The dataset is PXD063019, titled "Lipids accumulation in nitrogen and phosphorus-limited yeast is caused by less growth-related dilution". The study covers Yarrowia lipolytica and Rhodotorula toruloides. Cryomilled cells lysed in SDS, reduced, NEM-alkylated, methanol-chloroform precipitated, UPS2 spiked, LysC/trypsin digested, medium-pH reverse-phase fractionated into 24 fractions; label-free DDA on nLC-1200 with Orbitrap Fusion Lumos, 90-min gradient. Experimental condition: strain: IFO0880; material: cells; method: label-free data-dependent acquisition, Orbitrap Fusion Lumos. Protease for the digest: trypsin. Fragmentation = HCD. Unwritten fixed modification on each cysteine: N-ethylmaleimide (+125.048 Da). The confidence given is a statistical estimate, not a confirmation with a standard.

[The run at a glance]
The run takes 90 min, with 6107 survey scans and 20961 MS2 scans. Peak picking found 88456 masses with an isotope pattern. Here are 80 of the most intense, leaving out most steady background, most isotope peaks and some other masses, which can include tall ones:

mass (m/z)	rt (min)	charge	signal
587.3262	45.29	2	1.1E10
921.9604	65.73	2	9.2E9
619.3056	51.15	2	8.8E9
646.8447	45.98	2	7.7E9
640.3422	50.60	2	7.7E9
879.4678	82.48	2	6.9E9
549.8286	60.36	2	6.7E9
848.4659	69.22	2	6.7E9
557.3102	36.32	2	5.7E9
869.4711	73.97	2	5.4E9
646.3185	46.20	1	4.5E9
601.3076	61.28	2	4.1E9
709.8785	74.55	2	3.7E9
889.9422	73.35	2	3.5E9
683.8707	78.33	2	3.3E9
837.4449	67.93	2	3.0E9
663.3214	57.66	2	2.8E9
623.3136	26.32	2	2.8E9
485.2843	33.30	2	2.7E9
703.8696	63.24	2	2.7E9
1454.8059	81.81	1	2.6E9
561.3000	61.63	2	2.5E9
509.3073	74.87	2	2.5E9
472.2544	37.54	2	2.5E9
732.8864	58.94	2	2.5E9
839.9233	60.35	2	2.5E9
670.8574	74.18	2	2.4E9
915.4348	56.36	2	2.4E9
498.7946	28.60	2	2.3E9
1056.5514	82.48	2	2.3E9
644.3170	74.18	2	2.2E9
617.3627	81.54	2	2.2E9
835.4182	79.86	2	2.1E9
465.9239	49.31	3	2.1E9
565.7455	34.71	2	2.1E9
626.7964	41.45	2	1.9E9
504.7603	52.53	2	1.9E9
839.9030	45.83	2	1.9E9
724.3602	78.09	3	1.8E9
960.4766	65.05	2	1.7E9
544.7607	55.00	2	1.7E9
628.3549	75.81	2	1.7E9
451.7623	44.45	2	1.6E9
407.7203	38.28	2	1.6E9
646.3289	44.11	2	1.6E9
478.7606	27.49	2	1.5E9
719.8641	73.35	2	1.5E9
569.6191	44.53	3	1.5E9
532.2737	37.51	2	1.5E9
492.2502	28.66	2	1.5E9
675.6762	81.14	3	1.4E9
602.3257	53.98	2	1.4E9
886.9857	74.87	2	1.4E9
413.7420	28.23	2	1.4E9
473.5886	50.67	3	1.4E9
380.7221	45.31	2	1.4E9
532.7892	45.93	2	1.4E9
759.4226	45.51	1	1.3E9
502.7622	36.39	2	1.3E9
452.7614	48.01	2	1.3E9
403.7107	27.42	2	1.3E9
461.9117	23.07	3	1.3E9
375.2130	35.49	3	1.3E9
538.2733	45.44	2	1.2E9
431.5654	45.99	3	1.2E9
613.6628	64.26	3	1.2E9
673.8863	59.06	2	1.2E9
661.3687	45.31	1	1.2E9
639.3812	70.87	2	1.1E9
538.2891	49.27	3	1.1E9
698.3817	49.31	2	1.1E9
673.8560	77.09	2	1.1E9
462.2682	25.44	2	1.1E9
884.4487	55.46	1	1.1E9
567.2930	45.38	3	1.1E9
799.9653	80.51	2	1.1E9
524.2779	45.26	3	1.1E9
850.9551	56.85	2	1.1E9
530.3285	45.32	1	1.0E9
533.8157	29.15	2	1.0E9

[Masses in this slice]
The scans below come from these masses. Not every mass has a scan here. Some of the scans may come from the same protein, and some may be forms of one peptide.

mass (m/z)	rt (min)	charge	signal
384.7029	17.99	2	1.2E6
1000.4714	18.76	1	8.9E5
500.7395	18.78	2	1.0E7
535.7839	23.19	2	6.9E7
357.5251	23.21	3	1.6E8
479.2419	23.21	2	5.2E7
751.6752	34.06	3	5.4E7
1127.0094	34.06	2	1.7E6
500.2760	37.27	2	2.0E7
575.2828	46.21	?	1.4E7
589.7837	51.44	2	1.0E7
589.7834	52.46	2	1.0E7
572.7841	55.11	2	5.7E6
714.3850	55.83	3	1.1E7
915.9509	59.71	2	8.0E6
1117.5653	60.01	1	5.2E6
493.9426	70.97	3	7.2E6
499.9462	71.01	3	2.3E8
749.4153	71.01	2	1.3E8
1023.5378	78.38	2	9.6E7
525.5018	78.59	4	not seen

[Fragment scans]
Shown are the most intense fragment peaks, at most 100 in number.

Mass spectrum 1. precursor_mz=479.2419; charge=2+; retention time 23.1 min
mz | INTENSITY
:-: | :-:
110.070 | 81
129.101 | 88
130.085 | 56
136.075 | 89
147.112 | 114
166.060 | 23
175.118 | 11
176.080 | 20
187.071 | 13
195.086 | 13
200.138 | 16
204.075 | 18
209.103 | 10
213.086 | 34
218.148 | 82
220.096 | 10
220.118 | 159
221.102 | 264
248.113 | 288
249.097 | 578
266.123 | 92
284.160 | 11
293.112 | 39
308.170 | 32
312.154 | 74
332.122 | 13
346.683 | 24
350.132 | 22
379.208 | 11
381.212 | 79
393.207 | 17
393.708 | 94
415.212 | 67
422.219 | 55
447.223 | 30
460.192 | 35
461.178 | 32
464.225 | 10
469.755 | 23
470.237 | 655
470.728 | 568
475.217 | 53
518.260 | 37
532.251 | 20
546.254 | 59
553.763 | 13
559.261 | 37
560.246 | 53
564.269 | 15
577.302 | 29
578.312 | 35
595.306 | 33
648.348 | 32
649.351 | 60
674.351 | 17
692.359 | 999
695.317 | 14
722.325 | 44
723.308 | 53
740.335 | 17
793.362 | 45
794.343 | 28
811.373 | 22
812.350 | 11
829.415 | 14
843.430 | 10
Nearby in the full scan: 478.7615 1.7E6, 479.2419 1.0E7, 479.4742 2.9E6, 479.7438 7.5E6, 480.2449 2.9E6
Annotation: 147.112 y1+ +K, 218.148 y2+ +A, 381.212 y3+ +Y, 595.306 y5+ +DV, 692.359 y6+ +P, 346.683 y6++, 829.415 y7+ +H, 415.212 y7++, 266.123 b2+ +QH, 740.335 b6+, 811.373 b7+ +A, 129.101 y1-H2O+, 130.085 y1-NH3+, 200.138 y2-H2O+, 577.302 y5-H2O+, 674.351 y6-H2O+, 248.113 b2-H2O+, 249.097 b2-NH3+, 460.192 b4-H2O+, 461.178 b4-NH3+, 559.261 b5-H2O+, 560.246 b5-NH3+, 722.325 b6-H2O+, 723.308 b6-NH3+, 793.362 b7-H2O+, 794.343 b7-NH3+, 470.237 p-H2O++, 470.728 p-NH3++, 213.086 internal PD, 312.154 internal PDV, 475.217 internal PDVY, 546.254 internal PDVYA, 110.070 immonium H, 136.075 immonium Y
Sequence: QHPDVYAK - 99%
Protein: BY PROTMAP: gi|472583625|gb|EMS21258.1| zinc finger, ZPR1-type protein [Rhodosporidium toruloides NP11] gi|647396987|emb|CDR39754.1| RHTO0S04e08724g1_1 [Rhodosporidium toruloides] (FGENESH: predicted gene_1.350, A0A0K3C4G0)

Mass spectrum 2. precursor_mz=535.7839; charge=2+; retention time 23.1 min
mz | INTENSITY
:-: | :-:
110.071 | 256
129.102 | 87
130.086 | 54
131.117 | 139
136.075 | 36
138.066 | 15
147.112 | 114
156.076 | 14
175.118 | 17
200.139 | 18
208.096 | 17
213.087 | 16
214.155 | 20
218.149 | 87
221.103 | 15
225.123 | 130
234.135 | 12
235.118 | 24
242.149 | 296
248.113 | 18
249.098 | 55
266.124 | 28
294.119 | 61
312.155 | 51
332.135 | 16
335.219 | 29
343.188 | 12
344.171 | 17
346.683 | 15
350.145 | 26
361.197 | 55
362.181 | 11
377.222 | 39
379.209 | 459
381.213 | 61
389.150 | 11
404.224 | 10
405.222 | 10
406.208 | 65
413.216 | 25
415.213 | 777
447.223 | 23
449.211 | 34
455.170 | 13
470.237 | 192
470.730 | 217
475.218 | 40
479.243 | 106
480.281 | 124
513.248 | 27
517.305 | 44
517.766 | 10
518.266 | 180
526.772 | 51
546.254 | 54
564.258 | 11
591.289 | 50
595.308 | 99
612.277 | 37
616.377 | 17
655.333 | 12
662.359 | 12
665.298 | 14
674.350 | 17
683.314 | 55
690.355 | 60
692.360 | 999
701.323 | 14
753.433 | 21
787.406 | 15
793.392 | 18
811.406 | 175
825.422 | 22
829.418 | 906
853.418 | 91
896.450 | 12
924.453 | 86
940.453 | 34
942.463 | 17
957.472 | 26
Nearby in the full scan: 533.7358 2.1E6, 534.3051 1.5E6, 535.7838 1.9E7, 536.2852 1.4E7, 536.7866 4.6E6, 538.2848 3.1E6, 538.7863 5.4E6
Relative to scan 1, this peptide measures about 113.08 Da heavier. The two peak together, so the shorter may have broken off the longer in the ion source. Shared peaks include that scan's y1+, y2+, y3+, y5+, y6+, y6++, y7+ and y7++. Shifted by that mass: that scan's b2+ to 379.209 (b3+ here), b6+ to 853.418 (b7+ here), b7+ to 924.453 (b8+ here).
Annotation: 147.112 y1+ +K, 218.149 y2+ +A, 381.213 y3+ +Y, 480.281 y4+ +V, 595.308 y5+ +D, 692.360 y6+ +P, 346.683 y6++, 829.418 y7+ +H, 415.213 y7++, 957.472 y8+ +Q, 479.243 y8++, 242.149 b2+ +IQ, 379.209 b3+ +H, 591.289 b5+ +PD, 690.355 b6+ +V, 853.418 b7+ +Y, 924.453 b8+ +A, 129.102 y1-H2O+, 130.086 y1-NH3+, 200.139 y2-H2O+, 674.350 y6-H2O+, 811.406 y7-H2O+, 406.208 y7-H2O++, 940.453 y8-NH3+, 470.237 y8-H2O++, 470.730 y8-NH3++, 225.123 b2-NH3+, 361.197 b3-H2O+, 362.181 b3-NH3+, 214.155 a2+, 662.359 a6+, 825.422 a7+, 213.087 internal PD, 235.118 internal HP, 266.124 internal QH, 312.155 internal PDV, 350.145 internal HPD, 449.211 internal HPDV, 475.218 internal PDVY, 546.254 internal PDVYA, 110.071 immonium H, 136.075 immonium Y
Sequence: IQHPDVYAK - 99%
Protein: BY PROTMAP: gi|472583625|gb|EMS21258.1| zinc finger, ZPR1-type protein [Rhodosporidium toruloides NP11] gi|647396987|emb|CDR39754.1| RHTO0S04e08724g1_1 [Rhodosporidium toruloides] (FGENESH: predicted gene_1.350, A0A0K3C4G0)

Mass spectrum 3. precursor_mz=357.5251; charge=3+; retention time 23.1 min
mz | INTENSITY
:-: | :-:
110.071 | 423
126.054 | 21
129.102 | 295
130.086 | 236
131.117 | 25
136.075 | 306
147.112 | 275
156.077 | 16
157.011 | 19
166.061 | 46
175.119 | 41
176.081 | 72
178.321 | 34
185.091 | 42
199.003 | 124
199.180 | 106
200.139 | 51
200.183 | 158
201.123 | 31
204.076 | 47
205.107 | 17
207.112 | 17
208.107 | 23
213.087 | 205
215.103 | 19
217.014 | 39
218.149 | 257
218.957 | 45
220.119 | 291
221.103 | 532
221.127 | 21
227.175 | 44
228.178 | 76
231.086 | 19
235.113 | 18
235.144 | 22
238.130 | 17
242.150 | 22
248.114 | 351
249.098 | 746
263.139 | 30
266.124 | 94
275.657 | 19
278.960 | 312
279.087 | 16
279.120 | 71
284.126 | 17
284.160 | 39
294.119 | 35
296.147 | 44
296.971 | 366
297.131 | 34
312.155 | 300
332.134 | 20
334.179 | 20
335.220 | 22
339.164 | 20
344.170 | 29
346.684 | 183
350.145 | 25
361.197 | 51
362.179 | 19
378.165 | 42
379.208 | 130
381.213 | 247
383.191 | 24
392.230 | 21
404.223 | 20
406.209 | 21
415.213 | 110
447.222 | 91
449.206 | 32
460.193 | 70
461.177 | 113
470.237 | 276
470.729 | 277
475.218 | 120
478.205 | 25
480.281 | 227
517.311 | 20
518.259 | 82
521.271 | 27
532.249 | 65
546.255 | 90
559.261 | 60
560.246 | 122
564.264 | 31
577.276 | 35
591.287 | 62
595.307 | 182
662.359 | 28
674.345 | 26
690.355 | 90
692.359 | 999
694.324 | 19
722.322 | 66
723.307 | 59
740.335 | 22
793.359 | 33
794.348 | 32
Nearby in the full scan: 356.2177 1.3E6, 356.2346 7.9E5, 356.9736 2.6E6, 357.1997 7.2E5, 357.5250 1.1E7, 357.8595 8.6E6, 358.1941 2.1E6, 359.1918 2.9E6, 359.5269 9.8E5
Same neutral mass as scan 2, at another charge and at about the same time. Recurring here: that scan's y1+, y2+, y3+, y4+, y5+, y6+, y6++ and y7++.
Annotation: 147.112 y1+ +K, 218.149 y2+ +A, 381.213 y3+ +Y, 480.281 y4+ +V, 595.307 y5+ +D, 692.359 y6+ +P, 346.684 y6++, 415.213 y7++ +H, 242.150 b2+ +IQ, 379.208 b3+ +H, 591.287 b5+ +PD, 296.147 b5++, 690.355 b6+ +V, 129.102 y1-H2O+, 130.086 y1-NH3+, 200.139 y2-H2O+, 201.123 y2-NH3+, 674.345 y6-H2O+, 406.209 y7-H2O++, 470.237 y8-H2O++, 470.729 y8-NH3++, 361.197 b3-H2O+, 362.179 b3-NH3+, 662.359 a6+, 185.091 internal PD-CO, 213.087 internal PD, 215.103 internal DV, 235.144 internal VY-CO, 238.130 internal QH-CO, 263.139 internal VY, 266.124 internal QH, 312.155 internal PDV, 350.145 internal HPD, 378.165 internal DVY, 475.218 internal PDVY, 478.205 internal QHPD, 546.255 internal PDVYA, 110.071 immonium H, 136.075 immonium Y
Sequence: IQHPDVYAK - 99%
Protein: BY PROTMAP: gi|472583625|gb|EMS21258.1| zinc finger, ZPR1-type protein [Rhodosporidium toruloides NP11] gi|647396987|emb|CDR39754.1| RHTO0S04e08724g1_1 [Rhodosporidium toruloides] (FGENESH: predicted gene_1.350, A0A0K3C4G0)

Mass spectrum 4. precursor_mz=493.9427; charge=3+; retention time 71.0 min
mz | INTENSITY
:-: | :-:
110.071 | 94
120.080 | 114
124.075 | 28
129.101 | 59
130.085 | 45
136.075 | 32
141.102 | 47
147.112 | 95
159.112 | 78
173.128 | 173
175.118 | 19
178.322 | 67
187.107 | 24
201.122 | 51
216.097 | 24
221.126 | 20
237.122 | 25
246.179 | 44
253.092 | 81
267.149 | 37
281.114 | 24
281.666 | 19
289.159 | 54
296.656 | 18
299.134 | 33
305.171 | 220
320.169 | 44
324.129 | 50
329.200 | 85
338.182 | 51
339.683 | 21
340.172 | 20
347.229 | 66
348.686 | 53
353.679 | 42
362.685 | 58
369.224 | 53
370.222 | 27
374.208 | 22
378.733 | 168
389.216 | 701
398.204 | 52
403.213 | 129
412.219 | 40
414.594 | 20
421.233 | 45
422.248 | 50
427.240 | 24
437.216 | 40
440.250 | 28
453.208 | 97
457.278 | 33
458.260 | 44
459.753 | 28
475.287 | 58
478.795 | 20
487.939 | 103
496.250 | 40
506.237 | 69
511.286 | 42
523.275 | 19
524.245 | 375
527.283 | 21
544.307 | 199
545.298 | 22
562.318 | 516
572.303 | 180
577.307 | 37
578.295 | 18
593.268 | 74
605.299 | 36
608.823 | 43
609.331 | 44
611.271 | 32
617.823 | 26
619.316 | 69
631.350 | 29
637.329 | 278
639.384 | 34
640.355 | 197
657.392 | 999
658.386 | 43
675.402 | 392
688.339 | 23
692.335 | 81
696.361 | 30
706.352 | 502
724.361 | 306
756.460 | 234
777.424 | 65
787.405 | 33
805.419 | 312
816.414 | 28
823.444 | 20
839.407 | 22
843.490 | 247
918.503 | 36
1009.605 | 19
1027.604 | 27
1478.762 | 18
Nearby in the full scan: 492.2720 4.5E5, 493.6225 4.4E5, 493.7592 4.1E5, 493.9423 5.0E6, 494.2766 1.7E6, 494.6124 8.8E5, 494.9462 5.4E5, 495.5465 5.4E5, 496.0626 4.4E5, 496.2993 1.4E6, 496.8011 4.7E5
Annotation: nothing assigned
Sequence: no confident match

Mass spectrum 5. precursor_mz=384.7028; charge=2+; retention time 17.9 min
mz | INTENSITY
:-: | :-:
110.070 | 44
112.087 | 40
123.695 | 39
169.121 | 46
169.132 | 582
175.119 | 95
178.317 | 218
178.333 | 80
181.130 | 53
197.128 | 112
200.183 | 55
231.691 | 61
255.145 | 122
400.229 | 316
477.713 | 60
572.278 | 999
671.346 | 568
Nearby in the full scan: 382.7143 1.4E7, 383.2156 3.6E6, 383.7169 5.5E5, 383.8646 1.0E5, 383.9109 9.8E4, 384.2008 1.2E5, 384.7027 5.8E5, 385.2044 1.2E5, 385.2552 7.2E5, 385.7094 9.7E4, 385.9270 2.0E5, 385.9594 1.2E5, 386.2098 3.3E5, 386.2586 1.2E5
Annotation: nothing assigned
Sequence: unassigned

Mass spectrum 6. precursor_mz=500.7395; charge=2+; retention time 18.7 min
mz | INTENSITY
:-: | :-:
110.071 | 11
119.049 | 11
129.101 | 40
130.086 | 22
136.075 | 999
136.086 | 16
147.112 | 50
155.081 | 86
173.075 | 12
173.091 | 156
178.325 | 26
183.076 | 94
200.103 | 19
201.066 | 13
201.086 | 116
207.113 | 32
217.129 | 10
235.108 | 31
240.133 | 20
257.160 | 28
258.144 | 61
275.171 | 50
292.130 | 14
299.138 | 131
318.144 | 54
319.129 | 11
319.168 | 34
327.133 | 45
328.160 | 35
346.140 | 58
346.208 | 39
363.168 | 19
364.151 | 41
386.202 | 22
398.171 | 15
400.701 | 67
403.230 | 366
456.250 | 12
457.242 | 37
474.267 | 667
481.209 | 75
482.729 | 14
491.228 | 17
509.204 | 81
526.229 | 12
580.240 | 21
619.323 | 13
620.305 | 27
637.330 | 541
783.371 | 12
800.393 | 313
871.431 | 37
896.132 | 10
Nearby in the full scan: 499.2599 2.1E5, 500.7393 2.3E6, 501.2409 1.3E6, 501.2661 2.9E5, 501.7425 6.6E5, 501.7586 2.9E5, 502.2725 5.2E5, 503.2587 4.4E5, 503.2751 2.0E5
Annotation: 147.112 y1+ +K, 275.171 y2+ +Q, 346.208 y3+ +A, 403.230 y4+ +G, 474.267 y5+ +A, 637.330 y6+ +Y, 319.168 y6++, 800.393 y7+ +Y, 400.701 y7++, 871.431 y8+ +A, 201.086 b2+ +EA, 364.151 b3+ +Y, 129.101 y1-H2O+, 130.086 y1-NH3+, 257.160 y2-H2O+, 258.144 y2-NH3+, 386.202 y4-NH3+, 457.242 y5-NH3+, 620.305 y6-NH3+, 783.371 y7-NH3+, 183.076 b2-H2O+, 346.140 b3-H2O+, 509.204 b4-H2O+, 580.240 b5-H2O+, 173.091 a2+, 200.103 internal AQ, 207.113 internal AY-CO, 235.108 internal AY, 292.130 internal YAG, 299.138 internal YY-CO, 327.133 internal YY, 328.160 internal AGAQ, 363.168 internal YAGA, 398.171 internal AYY, 136.075 immonium Y
Sequence: EAYYAGAQK - 99%
Protein: BY PROTMAP: gi|472586493|gb|EMS24012.1| MFS monosaccharide transporter [Rhodosporidium toruloides NP11] gi|647397897|emb|CDR41299.1| RHTO0S06e00452g1_1 [Rhodosporidium toruloides] (FGENESH: predicted gene_2.16, A0A0K3CCU2)

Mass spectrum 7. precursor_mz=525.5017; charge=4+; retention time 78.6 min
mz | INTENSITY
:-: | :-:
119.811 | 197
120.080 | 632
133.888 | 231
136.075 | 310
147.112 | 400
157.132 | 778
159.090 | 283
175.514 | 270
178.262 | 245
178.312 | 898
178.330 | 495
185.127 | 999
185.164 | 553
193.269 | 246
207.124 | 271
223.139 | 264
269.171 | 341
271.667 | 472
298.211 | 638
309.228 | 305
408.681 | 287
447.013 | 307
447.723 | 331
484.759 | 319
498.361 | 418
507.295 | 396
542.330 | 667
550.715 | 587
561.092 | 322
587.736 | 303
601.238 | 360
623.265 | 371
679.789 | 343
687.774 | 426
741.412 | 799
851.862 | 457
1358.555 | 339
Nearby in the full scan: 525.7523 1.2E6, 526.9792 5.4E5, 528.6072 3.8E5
Annotation: 147.112 y1+ +K, 223.139 y4++ +QAV, 542.330 y5+ +P, 271.667 y5++, 587.736 y10++, 1358.555 y12+ +IA, 679.789 y12++, 851.862 y16++, 185.127 b2+ +LA, 298.211 b3+ +L, 741.412 b8+, 157.132 a2+, 120.080 immonium F
Sequence: LALVTGGEIASTFEDPQAVK with an iron(III) ion in place of three protons (+52.911 Da); the site is not settled - 40%
Protein: CCT-beta (AAT19DRAFT_8410, A0A2T0AH70), if the peptide is right

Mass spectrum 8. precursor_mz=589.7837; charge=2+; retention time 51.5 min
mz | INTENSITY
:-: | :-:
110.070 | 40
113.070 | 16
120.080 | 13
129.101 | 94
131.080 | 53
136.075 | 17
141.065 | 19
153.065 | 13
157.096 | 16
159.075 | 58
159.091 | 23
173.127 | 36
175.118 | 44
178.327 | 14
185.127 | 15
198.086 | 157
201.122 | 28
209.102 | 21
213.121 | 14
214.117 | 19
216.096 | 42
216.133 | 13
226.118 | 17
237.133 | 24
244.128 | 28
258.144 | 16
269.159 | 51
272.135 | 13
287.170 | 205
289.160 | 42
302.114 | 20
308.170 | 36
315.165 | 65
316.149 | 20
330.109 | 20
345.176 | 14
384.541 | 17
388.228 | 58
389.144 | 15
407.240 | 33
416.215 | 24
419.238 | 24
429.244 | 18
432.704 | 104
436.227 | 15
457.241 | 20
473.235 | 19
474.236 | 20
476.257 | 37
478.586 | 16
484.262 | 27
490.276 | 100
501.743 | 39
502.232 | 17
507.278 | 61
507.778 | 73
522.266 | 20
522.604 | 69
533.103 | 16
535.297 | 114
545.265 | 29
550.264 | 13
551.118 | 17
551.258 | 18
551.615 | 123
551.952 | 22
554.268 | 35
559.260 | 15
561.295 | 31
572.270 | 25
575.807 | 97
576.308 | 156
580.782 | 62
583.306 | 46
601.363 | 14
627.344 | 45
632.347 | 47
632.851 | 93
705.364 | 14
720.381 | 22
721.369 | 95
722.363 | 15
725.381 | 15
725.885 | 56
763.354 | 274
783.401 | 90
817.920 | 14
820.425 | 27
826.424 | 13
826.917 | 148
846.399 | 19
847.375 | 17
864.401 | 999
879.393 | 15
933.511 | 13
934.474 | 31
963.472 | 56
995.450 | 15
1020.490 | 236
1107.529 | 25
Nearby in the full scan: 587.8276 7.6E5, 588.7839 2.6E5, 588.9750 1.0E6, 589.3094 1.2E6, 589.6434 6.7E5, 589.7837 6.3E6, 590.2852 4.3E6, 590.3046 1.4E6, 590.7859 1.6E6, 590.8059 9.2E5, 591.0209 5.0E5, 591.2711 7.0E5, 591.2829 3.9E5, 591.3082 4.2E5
Annotation: 175.118 y1+ +R, 289.160 y2+ +N, 388.228 y3+ +V, 535.297 y4+ +F, 763.354 y5+ +C, 864.401 y6+ +T, 432.704 y6++, 963.472 y7+ +V, 1020.490 y8+ +G, 1107.529 y9+ +S, 554.268 y9++, 159.075 b2+ +AS, 216.096 b3+ +G, 315.165 b4+ +V, 416.215 b5+ +T, 272.135 y2-NH3+, 846.399 y6-H2O+, 847.375 y6-NH3+, 473.235 y7-H2O++, 501.743 y8-H2O++, 502.232 y8-NH3++, 545.265 y9-H2O++, 141.065 b2-H2O+, 198.086 b3-H2O+, 131.080 a2+, 287.170 a4+, 580.782 p-H2O++, 129.101 internal GV-CO, 157.096 internal GV, 173.127 internal VT-CO, 201.122 internal VT, 214.117 internal VN, 258.144 internal GVT, 302.114 internal TC-CO, 330.109 internal TC, 345.176 internal SGVT, 120.080 immonium F
Sequence: ASGVTCFVNR - 99%
Protein: CCT-beta (AAT19DRAFT_8410, A0A2T0AH70)
Another precursor seems to contribute: GSVNVGINGFGR, charge 2, m/z 588.81; its peaks: 244.128 b3+, 436.227 y4+, 457.241 b5+, 627.344 b7+, 720.381 y7+

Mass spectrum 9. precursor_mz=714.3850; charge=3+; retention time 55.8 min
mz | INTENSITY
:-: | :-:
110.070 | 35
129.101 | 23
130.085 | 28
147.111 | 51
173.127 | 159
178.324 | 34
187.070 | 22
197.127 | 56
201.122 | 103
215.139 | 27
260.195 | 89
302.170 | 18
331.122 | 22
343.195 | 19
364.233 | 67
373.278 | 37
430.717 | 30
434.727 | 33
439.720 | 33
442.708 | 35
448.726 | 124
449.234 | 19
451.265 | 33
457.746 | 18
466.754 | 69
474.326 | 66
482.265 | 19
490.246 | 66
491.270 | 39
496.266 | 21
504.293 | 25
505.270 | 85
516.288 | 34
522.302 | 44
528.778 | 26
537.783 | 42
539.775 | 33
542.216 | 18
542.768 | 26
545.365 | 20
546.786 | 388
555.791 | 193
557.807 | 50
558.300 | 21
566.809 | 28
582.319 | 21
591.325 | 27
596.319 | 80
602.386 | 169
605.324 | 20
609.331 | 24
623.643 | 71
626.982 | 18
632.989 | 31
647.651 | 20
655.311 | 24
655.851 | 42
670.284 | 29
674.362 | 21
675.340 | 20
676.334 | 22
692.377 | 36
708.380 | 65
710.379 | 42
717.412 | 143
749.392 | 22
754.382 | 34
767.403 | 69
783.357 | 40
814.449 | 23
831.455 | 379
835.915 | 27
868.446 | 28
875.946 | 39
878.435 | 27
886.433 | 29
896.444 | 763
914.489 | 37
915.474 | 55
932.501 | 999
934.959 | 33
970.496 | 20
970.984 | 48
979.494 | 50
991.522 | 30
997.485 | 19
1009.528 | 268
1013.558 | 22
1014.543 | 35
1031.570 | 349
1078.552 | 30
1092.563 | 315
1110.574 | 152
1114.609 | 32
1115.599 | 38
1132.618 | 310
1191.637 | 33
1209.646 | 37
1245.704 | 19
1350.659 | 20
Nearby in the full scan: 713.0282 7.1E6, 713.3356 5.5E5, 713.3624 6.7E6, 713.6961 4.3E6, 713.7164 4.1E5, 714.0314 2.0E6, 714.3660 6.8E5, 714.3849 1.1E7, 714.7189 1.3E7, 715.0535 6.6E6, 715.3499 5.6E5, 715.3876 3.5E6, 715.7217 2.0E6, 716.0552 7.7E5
Annotation: 147.111 y1+ +K, 260.195 y2+ +L, 373.278 y3+ +I, 474.326 y4+ +T, 545.365 y5+ +A, 602.386 y6+ +G, 717.412 y7+ +D, 831.455 y8+ +N, 932.501 y9+ +T, 466.754 y9++, 1031.570 y10+ +V, 516.288 y10++, 1132.618 y11+ +T, 566.809 y11++, 1245.704 y12+ +I, 364.233 b3+ +ILH, 451.265 b4+ +S, 522.302 b5+ +A, 609.331 b6+ +S, 710.379 b7+ +T, 767.403 b8+ +G, 896.444 b9+ +E, 448.726 b9++, 1009.528 b10+ +I, 505.270 b10++, 1110.574 b11+ +T, 555.791 b11++, 1209.646 b12+ +V, 605.324 b12++, 655.851 b13++ +T, 129.101 y1-H2O+, 130.085 y1-NH3+, 914.489 y9-H2O+, 915.474 y9-NH3+, 457.746 y9-H2O++, 1013.558 y10-H2O+, 1114.609 y11-H2O+, 1115.599 y11-NH3+, 557.807 y11-H2O++, 558.300 y11-NH3++, 504.293 b5-H2O+, 591.325 b6-H2O+, 692.377 b7-H2O+, 749.392 b8-H2O+, 878.435 b9-H2O+, 439.720 b9-H2O++, 991.522 b10-H2O+, 496.266 b10-H2O++, 1092.563 b11-H2O+, 546.786 b11-H2O++, 1191.637 b12-H2O+, 596.319 b12-H2O++, 868.446 a9+, 708.380 p-H2O+++, 173.127 internal TV-CO, 187.070 internal GE, 197.127 internal IT-H2O, 201.122 internal TV, 215.139 internal IT, 302.170 internal TVT, 331.122 internal TND, 343.195 internal GATI, 110.070 immonium H
Sequence: ILHSASTGEITVTNDGATILK - 99%
Protein: CCT-beta (AAT19DRAFT_8410, A0A2T0AH70)

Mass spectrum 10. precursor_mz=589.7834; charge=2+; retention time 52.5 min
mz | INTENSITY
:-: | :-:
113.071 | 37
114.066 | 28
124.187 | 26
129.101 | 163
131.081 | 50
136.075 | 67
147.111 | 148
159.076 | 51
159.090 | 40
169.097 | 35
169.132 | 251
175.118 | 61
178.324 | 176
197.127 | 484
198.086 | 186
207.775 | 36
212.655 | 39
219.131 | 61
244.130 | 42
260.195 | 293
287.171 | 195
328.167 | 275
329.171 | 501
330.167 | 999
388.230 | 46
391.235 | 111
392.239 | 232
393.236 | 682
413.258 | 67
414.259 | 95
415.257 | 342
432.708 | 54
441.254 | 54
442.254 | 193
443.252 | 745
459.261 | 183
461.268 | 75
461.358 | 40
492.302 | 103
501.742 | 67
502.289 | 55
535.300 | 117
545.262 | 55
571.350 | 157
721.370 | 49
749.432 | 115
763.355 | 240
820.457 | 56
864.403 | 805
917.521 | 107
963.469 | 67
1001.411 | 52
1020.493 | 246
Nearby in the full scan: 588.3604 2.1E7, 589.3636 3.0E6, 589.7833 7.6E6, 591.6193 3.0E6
The same precursor as scan 8. Shared peaks include that scan's y1+, y3+, y4+, y5+, y6+, y6++, y7+ and y8+.
Annotation: 175.118 y1+ +R, 388.230 y3+ +VN, 535.300 y4+ +F, 763.355 y5+ +C, 864.403 y6+ +T, 432.708 y6++, 963.469 y7+ +V, 1020.493 y8+ +G, 159.076 b2+ +AS, 501.742 y8-H2O++, 545.262 y9-H2O++, 198.086 b3-H2O+, 131.081 a2+, 244.130 internal SGV
Sequence: ASGVTCFVNR - 99%
Protein: CCT-beta (AAT19DRAFT_8410, A0A2T0AH70)

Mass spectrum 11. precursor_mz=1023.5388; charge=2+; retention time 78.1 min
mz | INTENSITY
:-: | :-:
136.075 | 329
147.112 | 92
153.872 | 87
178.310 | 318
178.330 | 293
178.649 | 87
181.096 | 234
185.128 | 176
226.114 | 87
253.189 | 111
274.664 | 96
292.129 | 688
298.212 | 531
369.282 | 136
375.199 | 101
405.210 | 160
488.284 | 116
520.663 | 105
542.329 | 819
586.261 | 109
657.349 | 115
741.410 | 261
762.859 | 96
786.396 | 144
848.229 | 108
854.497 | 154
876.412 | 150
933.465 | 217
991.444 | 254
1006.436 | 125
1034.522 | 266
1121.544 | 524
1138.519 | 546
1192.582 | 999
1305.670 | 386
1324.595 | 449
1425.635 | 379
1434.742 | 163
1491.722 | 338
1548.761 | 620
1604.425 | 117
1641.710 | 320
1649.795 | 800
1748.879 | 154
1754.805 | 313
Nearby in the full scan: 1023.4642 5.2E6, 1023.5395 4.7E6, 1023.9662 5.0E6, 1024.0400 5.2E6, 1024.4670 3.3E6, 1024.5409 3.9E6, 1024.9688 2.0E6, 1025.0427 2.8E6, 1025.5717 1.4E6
Annotation: 147.112 y1+ +K, 542.329 y5+, 657.349 y6+ +D, 786.396 y7+ +E, 933.465 y8+ +F, 1034.522 y9+ +T, 1121.544 y10+ +S, 1192.582 y11+ +A, 1305.670 y12+ +I, 1491.722 y14+ +GE, 1548.761 y15+ +G, 1649.795 y16+ +T, 1748.879 y17+ +V, 185.128 b2+ +LA, 298.212 b3+ +L, 741.410 b8+, 854.497 b9+ +I
Sequence: LALVTGGEIASTFEDPQAVK - 99%
Protein: CCT-beta (AAT19DRAFT_8410, A0A2T0AH70)
Another precursor seems to contribute: YQLSETWFDEQMLNNK, charge 2, m/z 1023.46; its peaks: 292.129 b2+, 375.199 y3+, 405.210 b3+, 488.284 y4+, 991.444 y8+, 1138.519 y9+, 1324.595 y10+, 1425.635 y11+, 1641.710 y13+, 1754.805 y14+

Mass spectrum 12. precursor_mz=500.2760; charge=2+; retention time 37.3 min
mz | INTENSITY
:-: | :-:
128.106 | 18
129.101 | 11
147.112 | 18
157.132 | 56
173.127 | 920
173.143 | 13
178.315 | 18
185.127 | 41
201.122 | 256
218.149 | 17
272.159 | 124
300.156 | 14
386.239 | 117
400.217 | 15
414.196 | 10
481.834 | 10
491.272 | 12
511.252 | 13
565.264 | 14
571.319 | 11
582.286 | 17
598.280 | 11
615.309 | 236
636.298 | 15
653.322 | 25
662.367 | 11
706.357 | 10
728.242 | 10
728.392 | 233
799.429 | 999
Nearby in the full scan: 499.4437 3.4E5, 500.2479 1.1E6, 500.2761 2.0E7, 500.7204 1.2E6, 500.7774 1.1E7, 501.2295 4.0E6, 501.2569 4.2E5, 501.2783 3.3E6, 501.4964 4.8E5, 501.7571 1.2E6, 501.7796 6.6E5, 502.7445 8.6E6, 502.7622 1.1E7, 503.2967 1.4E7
Annotation: 147.112 y1+ +K, 218.149 y2+ +A, 386.239 y4+ +PA, 615.309 y6+ +DN, 728.392 y7+ +L, 799.429 y8+ +A, 400.217 y8++, 201.122 b2+ +SI, 272.159 b3+ +A, 129.101 y1-H2O+, 598.280 y6-NH3+, 173.127 a2+, 491.272 p-H2O++, 157.132 internal IA-CO, 185.127 internal IA, 300.156 internal ALD, 414.196 internal ALDN
Sequence: SIALDNPAAK - 99%
Protein: CCT-beta (AAT19DRAFT_8410, A0A2T0AH70)

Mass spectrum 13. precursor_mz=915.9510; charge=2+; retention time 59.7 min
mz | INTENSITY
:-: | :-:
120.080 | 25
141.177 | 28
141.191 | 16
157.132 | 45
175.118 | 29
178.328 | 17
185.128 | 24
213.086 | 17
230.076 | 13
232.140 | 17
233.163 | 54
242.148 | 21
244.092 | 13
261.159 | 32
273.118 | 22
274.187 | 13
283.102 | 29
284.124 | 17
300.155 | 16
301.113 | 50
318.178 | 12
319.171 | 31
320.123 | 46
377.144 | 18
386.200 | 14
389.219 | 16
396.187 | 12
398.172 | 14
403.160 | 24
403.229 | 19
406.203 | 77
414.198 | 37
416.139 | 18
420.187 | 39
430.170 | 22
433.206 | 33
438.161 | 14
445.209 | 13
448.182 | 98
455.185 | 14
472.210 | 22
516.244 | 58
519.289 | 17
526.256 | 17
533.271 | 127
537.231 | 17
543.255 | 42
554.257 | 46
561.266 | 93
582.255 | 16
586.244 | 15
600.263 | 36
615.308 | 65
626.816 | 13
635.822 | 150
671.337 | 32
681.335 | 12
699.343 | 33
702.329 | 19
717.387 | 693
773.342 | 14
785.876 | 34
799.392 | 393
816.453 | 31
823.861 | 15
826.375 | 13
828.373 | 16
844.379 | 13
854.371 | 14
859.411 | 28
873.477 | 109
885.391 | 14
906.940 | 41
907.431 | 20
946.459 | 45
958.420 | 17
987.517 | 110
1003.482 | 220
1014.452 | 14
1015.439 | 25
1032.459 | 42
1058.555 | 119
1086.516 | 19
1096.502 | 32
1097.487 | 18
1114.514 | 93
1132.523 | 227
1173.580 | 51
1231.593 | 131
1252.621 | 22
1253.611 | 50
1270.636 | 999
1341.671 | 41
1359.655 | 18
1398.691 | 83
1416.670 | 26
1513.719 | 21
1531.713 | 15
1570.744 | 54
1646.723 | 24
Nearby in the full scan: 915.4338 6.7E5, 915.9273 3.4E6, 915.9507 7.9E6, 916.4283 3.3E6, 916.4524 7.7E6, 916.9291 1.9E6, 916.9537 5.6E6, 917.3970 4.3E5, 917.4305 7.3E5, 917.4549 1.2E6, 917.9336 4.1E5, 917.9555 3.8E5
Annotation: 175.118 y1+ +R, 232.140 y2+ +G, 319.171 y3+ +S, 406.203 y4+ +S, 519.289 y5+ +L, 717.387 y7+ +PT, 816.453 y8+ +V, 873.477 y9+ +G, 987.517 y10+ +N, 1058.555 y11+ +A, 1173.580 y12+ +D, 1270.636 y13+ +P, 635.822 y13++, 1341.671 y14+ +A, 671.337 y14++, 1398.691 y15+ +G, 1513.719 y16+ +D, 1570.744 y17+ +G, 785.876 y17++, 859.411 y18++ +F, 261.159 b2+ +IF, 318.178 b3+ +G, 433.206 b4+ +D, 561.266 b6+ +GA, 773.342 b8+ +PD, 844.379 b9+ +A, 958.420 b10+ +N, 1015.439 b11+ +G, 1114.514 b12+ +V, 1252.621 y13-H2O+, 1253.611 y13-NH3+, 626.816 y13-H2O++, 543.255 b6-H2O+, 826.375 b9-H2O+, 1096.502 b12-H2O+, 1097.487 b12-NH3+, 233.163 a2+, 533.271 a6+, 1086.516 a12+, 906.940 p-H2O++, 907.431 p-NH3++, 213.086 internal PD, 230.076 internal GDG, 244.092 internal DGA, 284.124 internal APD, 301.113 internal DAN, 320.123 internal FGD, 377.144 internal FGDG, 455.185 internal PDANG, 554.257 internal PDANGV, 120.080 immonium F
Sequence: IFGDGAPDANGVPTLSSGR - 99%
Protein: BY PROTMAP: gi|472586493|gb|EMS24012.1| MFS monosaccharide transporter [Rhodosporidium toruloides NP11] gi|647397897|emb|CDR41299.1| RHTO0S06e00452g1_1 [Rhodosporidium toruloides] (FGENESH: predicted gene_2.16, A0A0K3CCU2)

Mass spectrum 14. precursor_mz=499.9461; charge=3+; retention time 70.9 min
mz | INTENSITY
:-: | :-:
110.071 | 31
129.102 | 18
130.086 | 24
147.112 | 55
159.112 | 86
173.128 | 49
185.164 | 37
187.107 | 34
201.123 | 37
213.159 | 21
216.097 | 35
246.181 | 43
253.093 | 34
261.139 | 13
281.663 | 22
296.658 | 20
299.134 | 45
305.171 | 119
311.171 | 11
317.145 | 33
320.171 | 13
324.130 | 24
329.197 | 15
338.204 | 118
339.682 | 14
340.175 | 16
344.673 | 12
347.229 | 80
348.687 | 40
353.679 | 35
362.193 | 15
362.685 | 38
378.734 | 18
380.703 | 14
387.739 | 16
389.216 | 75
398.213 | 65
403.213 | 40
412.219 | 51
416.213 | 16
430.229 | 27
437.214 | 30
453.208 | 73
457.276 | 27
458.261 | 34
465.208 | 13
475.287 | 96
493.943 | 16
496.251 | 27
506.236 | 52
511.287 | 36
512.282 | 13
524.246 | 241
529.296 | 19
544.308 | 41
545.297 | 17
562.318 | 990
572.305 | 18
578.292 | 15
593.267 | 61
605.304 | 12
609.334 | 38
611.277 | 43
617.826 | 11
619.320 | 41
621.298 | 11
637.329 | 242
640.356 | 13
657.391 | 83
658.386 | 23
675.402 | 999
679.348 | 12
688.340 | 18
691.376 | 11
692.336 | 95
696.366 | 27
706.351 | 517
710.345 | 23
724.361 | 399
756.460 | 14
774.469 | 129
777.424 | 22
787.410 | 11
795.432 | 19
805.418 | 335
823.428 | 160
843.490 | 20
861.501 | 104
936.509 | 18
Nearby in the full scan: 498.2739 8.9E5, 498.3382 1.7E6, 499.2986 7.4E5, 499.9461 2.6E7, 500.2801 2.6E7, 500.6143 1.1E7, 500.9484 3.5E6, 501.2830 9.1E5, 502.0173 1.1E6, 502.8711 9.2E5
Annotation: 147.112 y1+ +K, 246.181 y2+ +V, 347.229 y3+ +T, 475.287 y4+ +Q, 562.318 y5+ +S, 281.663 y5++, 675.402 y6+ +L, 338.204 y6++, 774.469 y7+ +V, 387.739 y7++, 861.501 y8+ +S, 201.123 b2+ +SL, 453.208 b4+ +HD, 524.246 b5+ +A, 637.329 b6+ +L, 724.361 b7+ +S, 362.685 b7++, 823.428 b8+ +V, 412.219 b8++, 936.509 b9+ +L, 512.282 b10++ +S, 129.102 y1-H2O+, 130.086 y1-NH3+, 457.276 y4-H2O+, 458.261 y4-NH3+, 544.308 y5-H2O+, 545.297 y5-NH3+, 657.391 y6-H2O+, 329.197 y6-H2O++, 756.460 y7-H2O+, 378.734 y7-H2O++, 843.490 y8-H2O+, 640.356 y12-H2O++, 320.171 b3-H2O+, 506.236 b5-H2O+, 619.320 b6-H2O+, 706.351 b7-H2O+, 353.679 b7-H2O++, 805.418 b8-H2O+, 403.213 b8-H2O++, 617.826 b12-H2O++, 173.128 a2+, 496.251 a5+, 609.334 a6+, 696.366 a7+, 795.432 a8+, 493.943 p-H2O+++, 159.112 internal SV-CO, 185.164 internal VL-CO, 187.107 internal SV, 213.159 internal VL, 216.097 internal SQ, 253.093 internal HD, 299.134 internal SQT-H2O, 317.145 internal SQT, 324.130 internal HDA, 416.213 internal SQTV, 430.229 internal LSQT, 437.214 internal LHDA, 110.071 immonium H
Sequence: SLHDALSVLSQTVK - 99%
Protein: CCT-beta (AAT19DRAFT_8410, A0A2T0AH70)

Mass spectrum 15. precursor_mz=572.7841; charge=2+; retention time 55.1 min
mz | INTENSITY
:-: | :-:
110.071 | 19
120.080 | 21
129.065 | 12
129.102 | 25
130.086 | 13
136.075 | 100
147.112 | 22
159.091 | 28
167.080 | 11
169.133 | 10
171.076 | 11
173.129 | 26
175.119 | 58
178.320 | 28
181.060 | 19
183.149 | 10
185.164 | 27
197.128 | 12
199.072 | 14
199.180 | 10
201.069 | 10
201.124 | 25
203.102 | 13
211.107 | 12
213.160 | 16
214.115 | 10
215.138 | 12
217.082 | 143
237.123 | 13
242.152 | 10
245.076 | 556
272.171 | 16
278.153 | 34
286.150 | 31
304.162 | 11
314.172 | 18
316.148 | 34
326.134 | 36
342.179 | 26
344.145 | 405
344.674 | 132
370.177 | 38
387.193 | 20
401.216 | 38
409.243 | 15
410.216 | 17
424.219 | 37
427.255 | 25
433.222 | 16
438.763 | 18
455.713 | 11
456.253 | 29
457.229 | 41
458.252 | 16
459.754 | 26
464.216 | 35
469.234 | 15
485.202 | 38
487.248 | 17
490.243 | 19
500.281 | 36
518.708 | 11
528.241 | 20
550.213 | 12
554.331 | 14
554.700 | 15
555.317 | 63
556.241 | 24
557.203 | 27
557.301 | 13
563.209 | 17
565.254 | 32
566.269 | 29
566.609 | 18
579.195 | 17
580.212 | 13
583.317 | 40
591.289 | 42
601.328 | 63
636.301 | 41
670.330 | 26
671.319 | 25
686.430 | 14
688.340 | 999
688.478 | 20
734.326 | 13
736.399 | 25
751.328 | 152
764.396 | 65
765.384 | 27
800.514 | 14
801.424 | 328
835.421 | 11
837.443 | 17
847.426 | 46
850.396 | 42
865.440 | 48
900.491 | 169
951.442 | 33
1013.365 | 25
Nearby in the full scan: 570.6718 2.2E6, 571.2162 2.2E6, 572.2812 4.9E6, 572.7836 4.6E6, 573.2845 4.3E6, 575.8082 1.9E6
Annotation: 175.119 y1+ +R, 304.162 y2+ +E, 490.243 y3+ +W, 591.289 y4+ +T, 688.340 y5+ +P, 344.674 y5++, 801.424 y6+ +L, 401.216 y6++, 900.491 y7+ +V, 245.076 b2+ +DE, 344.145 b3+ +V, 457.229 b4+ +L, 286.150 y2-H2O+, 670.330 y5-H2O+, 671.319 y5-NH3+, 326.134 b3-H2O+, 217.082 a2+, 316.148 a3+, 185.164 internal VL-CO, 213.160 internal VL, 159.091 immonium W
Sequence: DEVLPTWER - 99%
Protein: RHTO0S20e01904g1_1 (RHTO0S_20e01904g, A0A061BHG4)
Another precursor seems to contribute: RTEITYTVDATGEMK, charge 3, m/z 572.28; its peaks: 147.112 y1+, 278.153 y2+, 464.216 y4+, 500.281 b4+, 601.328 b5+, 636.301 y6+, 751.328 y7+, 764.396 b6+, 850.396 y8+, 865.440 b7+, 951.442 y9+

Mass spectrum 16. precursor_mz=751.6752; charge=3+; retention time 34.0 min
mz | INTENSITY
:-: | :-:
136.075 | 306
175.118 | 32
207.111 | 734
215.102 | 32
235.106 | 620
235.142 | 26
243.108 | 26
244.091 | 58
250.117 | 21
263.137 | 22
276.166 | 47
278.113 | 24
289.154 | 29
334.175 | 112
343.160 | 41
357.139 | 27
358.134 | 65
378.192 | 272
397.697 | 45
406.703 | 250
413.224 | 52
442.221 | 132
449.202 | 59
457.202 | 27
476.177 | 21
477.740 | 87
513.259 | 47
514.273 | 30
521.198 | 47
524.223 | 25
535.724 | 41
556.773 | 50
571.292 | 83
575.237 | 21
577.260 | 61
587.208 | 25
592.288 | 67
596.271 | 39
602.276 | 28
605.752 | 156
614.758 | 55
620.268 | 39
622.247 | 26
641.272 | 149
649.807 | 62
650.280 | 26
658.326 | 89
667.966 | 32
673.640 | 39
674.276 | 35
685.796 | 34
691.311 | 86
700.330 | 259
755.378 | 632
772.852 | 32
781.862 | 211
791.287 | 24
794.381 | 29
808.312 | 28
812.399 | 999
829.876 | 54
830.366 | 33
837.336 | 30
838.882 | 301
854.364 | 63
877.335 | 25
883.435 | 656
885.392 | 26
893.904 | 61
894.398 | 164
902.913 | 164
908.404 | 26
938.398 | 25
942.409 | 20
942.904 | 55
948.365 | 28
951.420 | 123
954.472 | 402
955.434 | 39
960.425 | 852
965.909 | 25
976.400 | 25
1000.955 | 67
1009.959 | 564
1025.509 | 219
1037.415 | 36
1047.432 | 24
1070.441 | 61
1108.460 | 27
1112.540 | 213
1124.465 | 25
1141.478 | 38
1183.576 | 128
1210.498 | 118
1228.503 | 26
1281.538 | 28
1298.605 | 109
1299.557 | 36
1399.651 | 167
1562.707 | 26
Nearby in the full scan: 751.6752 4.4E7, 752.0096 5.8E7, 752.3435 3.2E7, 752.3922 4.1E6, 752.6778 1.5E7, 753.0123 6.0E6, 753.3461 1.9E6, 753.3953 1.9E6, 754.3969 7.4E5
Annotation: 175.118 y1+ +R, 276.166 y2+ +T, 413.224 y3+ +H, 514.273 y4+ +T, 571.292 y5+ +G, 658.326 y6+ +S, 755.378 y7+ +P, 378.192 y7++, 812.399 y8+ +G, 406.703 y8++, 883.435 y9+ +A, 442.221 y9++, 954.472 y10+ +A, 477.740 y10++, 1025.509 y11+ +A, 513.259 y11++, 1112.540 y12+ +S, 556.773 y12++, 1183.576 y13+ +A, 592.288 y13++, 1298.605 y14+ +D, 649.807 y14++, 1399.651 y15+ +T, 700.330 y15++, 1562.707 y16+ +Y, 781.862 y16++, 838.882 y17++ +N, 902.913 y18++ +Q, 960.425 y19++ +D, 1009.959 y20++ +V, 673.640 y20+++, 235.106 b2+ +AY, 334.175 b3+ +V, 449.202 b4+ +D, 577.260 b5+ +Q, 854.364 b7+ +NY, 1070.441 b9+ +TD, 1141.478 b10+ +A, 1228.503 b11+ +S, 794.381 y8-H2O+, 397.697 y8-H2O++, 772.852 y16-H2O++, 829.876 y17-H2O++, 830.366 y17-NH3++, 893.904 y18-H2O++, 894.398 y18-NH3++, 951.420 y19-H2O++, 1000.955 y20-H2O++, 674.276 b6-NH3+, 837.336 b7-NH3+, 1210.498 b11-H2O+, 1281.538 b12-H2O+, 207.111 a2+, 215.102 internal VD, 235.142 internal YV-CO, 243.108 internal QN, 244.091 internal DQ, 250.117 internal NY-CO, 263.137 internal YV, 278.113 internal NY, 343.160 internal VDQ, 358.134 internal DQN, 457.202 internal VDQN, 521.198 internal DQNY, 136.075 immonium Y
Sequence: AYVDQNYTDASAAAGPSGTHTR - 99%
Protein: Exosome complex protein (AAT19DRAFT_14348, A0A2T0ABG2)

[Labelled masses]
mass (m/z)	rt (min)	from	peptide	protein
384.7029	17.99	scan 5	unassigned	-
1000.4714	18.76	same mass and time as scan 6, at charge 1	EAYYAGAQK	BY PROTMAP: gi|472586493|gb|EMS24012.1| MFS monosaccharide transporter [Rhodosporidium toruloides NP11] gi|647397897|emb|CDR41299.1| RHTO0S06e00452g1_1 [Rhodosporidium toruloides] (A0A0K3CCU2)
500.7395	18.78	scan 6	EAYYAGAQK	BY PROTMAP: gi|472586493|gb|EMS24012.1| MFS monosaccharide transporter [Rhodosporidium toruloides NP11] gi|647397897|emb|CDR41299.1| RHTO0S06e00452g1_1 [Rhodosporidium toruloides] (A0A0K3CCU2)
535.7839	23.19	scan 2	IQHPDVYAK	BY PROTMAP: gi|472583625|gb|EMS21258.1| zinc finger, ZPR1-type protein [Rhodosporidium toruloides NP11] gi|647396987|emb|CDR39754.1| RHTO0S04e08724g1_1 [Rhodosporidium toruloides] (A0A0K3C4G0)
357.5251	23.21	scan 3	IQHPDVYAK	BY PROTMAP: gi|472583625|gb|EMS21258.1| zinc finger, ZPR1-type protein [Rhodosporidium toruloides NP11] gi|647396987|emb|CDR39754.1| RHTO0S04e08724g1_1 [Rhodosporidium toruloides] (A0A0K3C4G0)
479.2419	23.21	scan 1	QHPDVYAK	BY PROTMAP: gi|472583625|gb|EMS21258.1| zinc finger, ZPR1-type protein [Rhodosporidium toruloides NP11] gi|647396987|emb|CDR39754.1| RHTO0S04e08724g1_1 [Rhodosporidium toruloides] (A0A0K3C4G0)
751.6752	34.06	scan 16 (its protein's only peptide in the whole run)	AYVDQNYTDASAAAGPSGTHTR	Exosome complex protein (A0A2T0ABG2) (rests on one peptide)
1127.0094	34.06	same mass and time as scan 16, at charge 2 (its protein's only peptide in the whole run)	AYVDQNYTDASAAAGPSGTHTR	Exosome complex protein (A0A2T0ABG2) (rests on one peptide)
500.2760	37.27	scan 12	SIALDNPAAK	CCT-beta (A0A2T0AH70)
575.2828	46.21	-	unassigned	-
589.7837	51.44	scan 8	ASGVTCFVNR	CCT-beta (A0A2T0AH70)
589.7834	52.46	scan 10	ASGVTCFVNR	CCT-beta (A0A2T0AH70)
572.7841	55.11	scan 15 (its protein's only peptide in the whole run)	DEVLPTWER	RHTO0S20e01904g1_1 (A0A061BHG4) (rests on one peptide)
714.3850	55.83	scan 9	ILHSASTGEITVTNDGATILK	CCT-beta (A0A2T0AH70)
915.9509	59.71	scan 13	IFGDGAPDANGVPTLSSGR	BY PROTMAP: gi|472586493|gb|EMS24012.1| MFS monosaccharide transporter [Rhodosporidium toruloides NP11] gi|647397897|emb|CDR41299.1| RHTO0S06e00452g1_1 [Rhodosporidium toruloides] (A0A0K3CCU2)
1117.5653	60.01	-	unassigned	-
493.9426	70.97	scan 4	unassigned	-
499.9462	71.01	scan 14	SLHDALSVLSQTVK	CCT-beta (A0A2T0AH70)
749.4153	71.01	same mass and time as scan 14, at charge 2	SLHDALSVLSQTVK	CCT-beta (A0A2T0AH70)
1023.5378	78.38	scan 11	LALVTGGEIASTFEDPQAVK	CCT-beta (A0A2T0AH70)
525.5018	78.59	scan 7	LALVTGGEIASTFEDPQAVK with an iron(III) ion in place of three protons (+52.911 Da) (unlocalised) (only a guess)	CCT-beta (A0A2T0AH70), if the peptide is right

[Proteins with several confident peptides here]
- Scans 1, 2 and 3: 2 peptides of BY PROTMAP: gi|472583625|gb|EMS21258.1| zinc finger, ZPR1-type protein [Rhodosporidium toruloides NP11] gi|647396987|emb|CDR39754.1| RHTO0S04e08724g1_1 [Rhodosporidium toruloides] (FGENESH: predicted gene_1.350, A0A0K3C4G0). These scans cover residues 153-161 of its 489 residues.
- Scans 6 and 13: 2 peptides of BY PROTMAP: gi|472586493|gb|EMS24012.1| MFS monosaccharide transporter [Rhodosporidium toruloides NP11] gi|647397897|emb|CDR41299.1| RHTO0S06e00452g1_1 [Rhodosporidium toruloides] (FGENESH: predicted gene_2.16, A0A0K3CCU2). These scans cover residues 50-68 and 507-515 of its 532 residues.
- Scans 8, 9, 10, 11, 12 and 14: 5 peptides of CCT-beta (AAT19DRAFT_8410, A0A2T0AH70). These scans cover residues 45-75, 278-287, 317-336 and 383-396 of its 525 residues. Scan 7 may belong here too.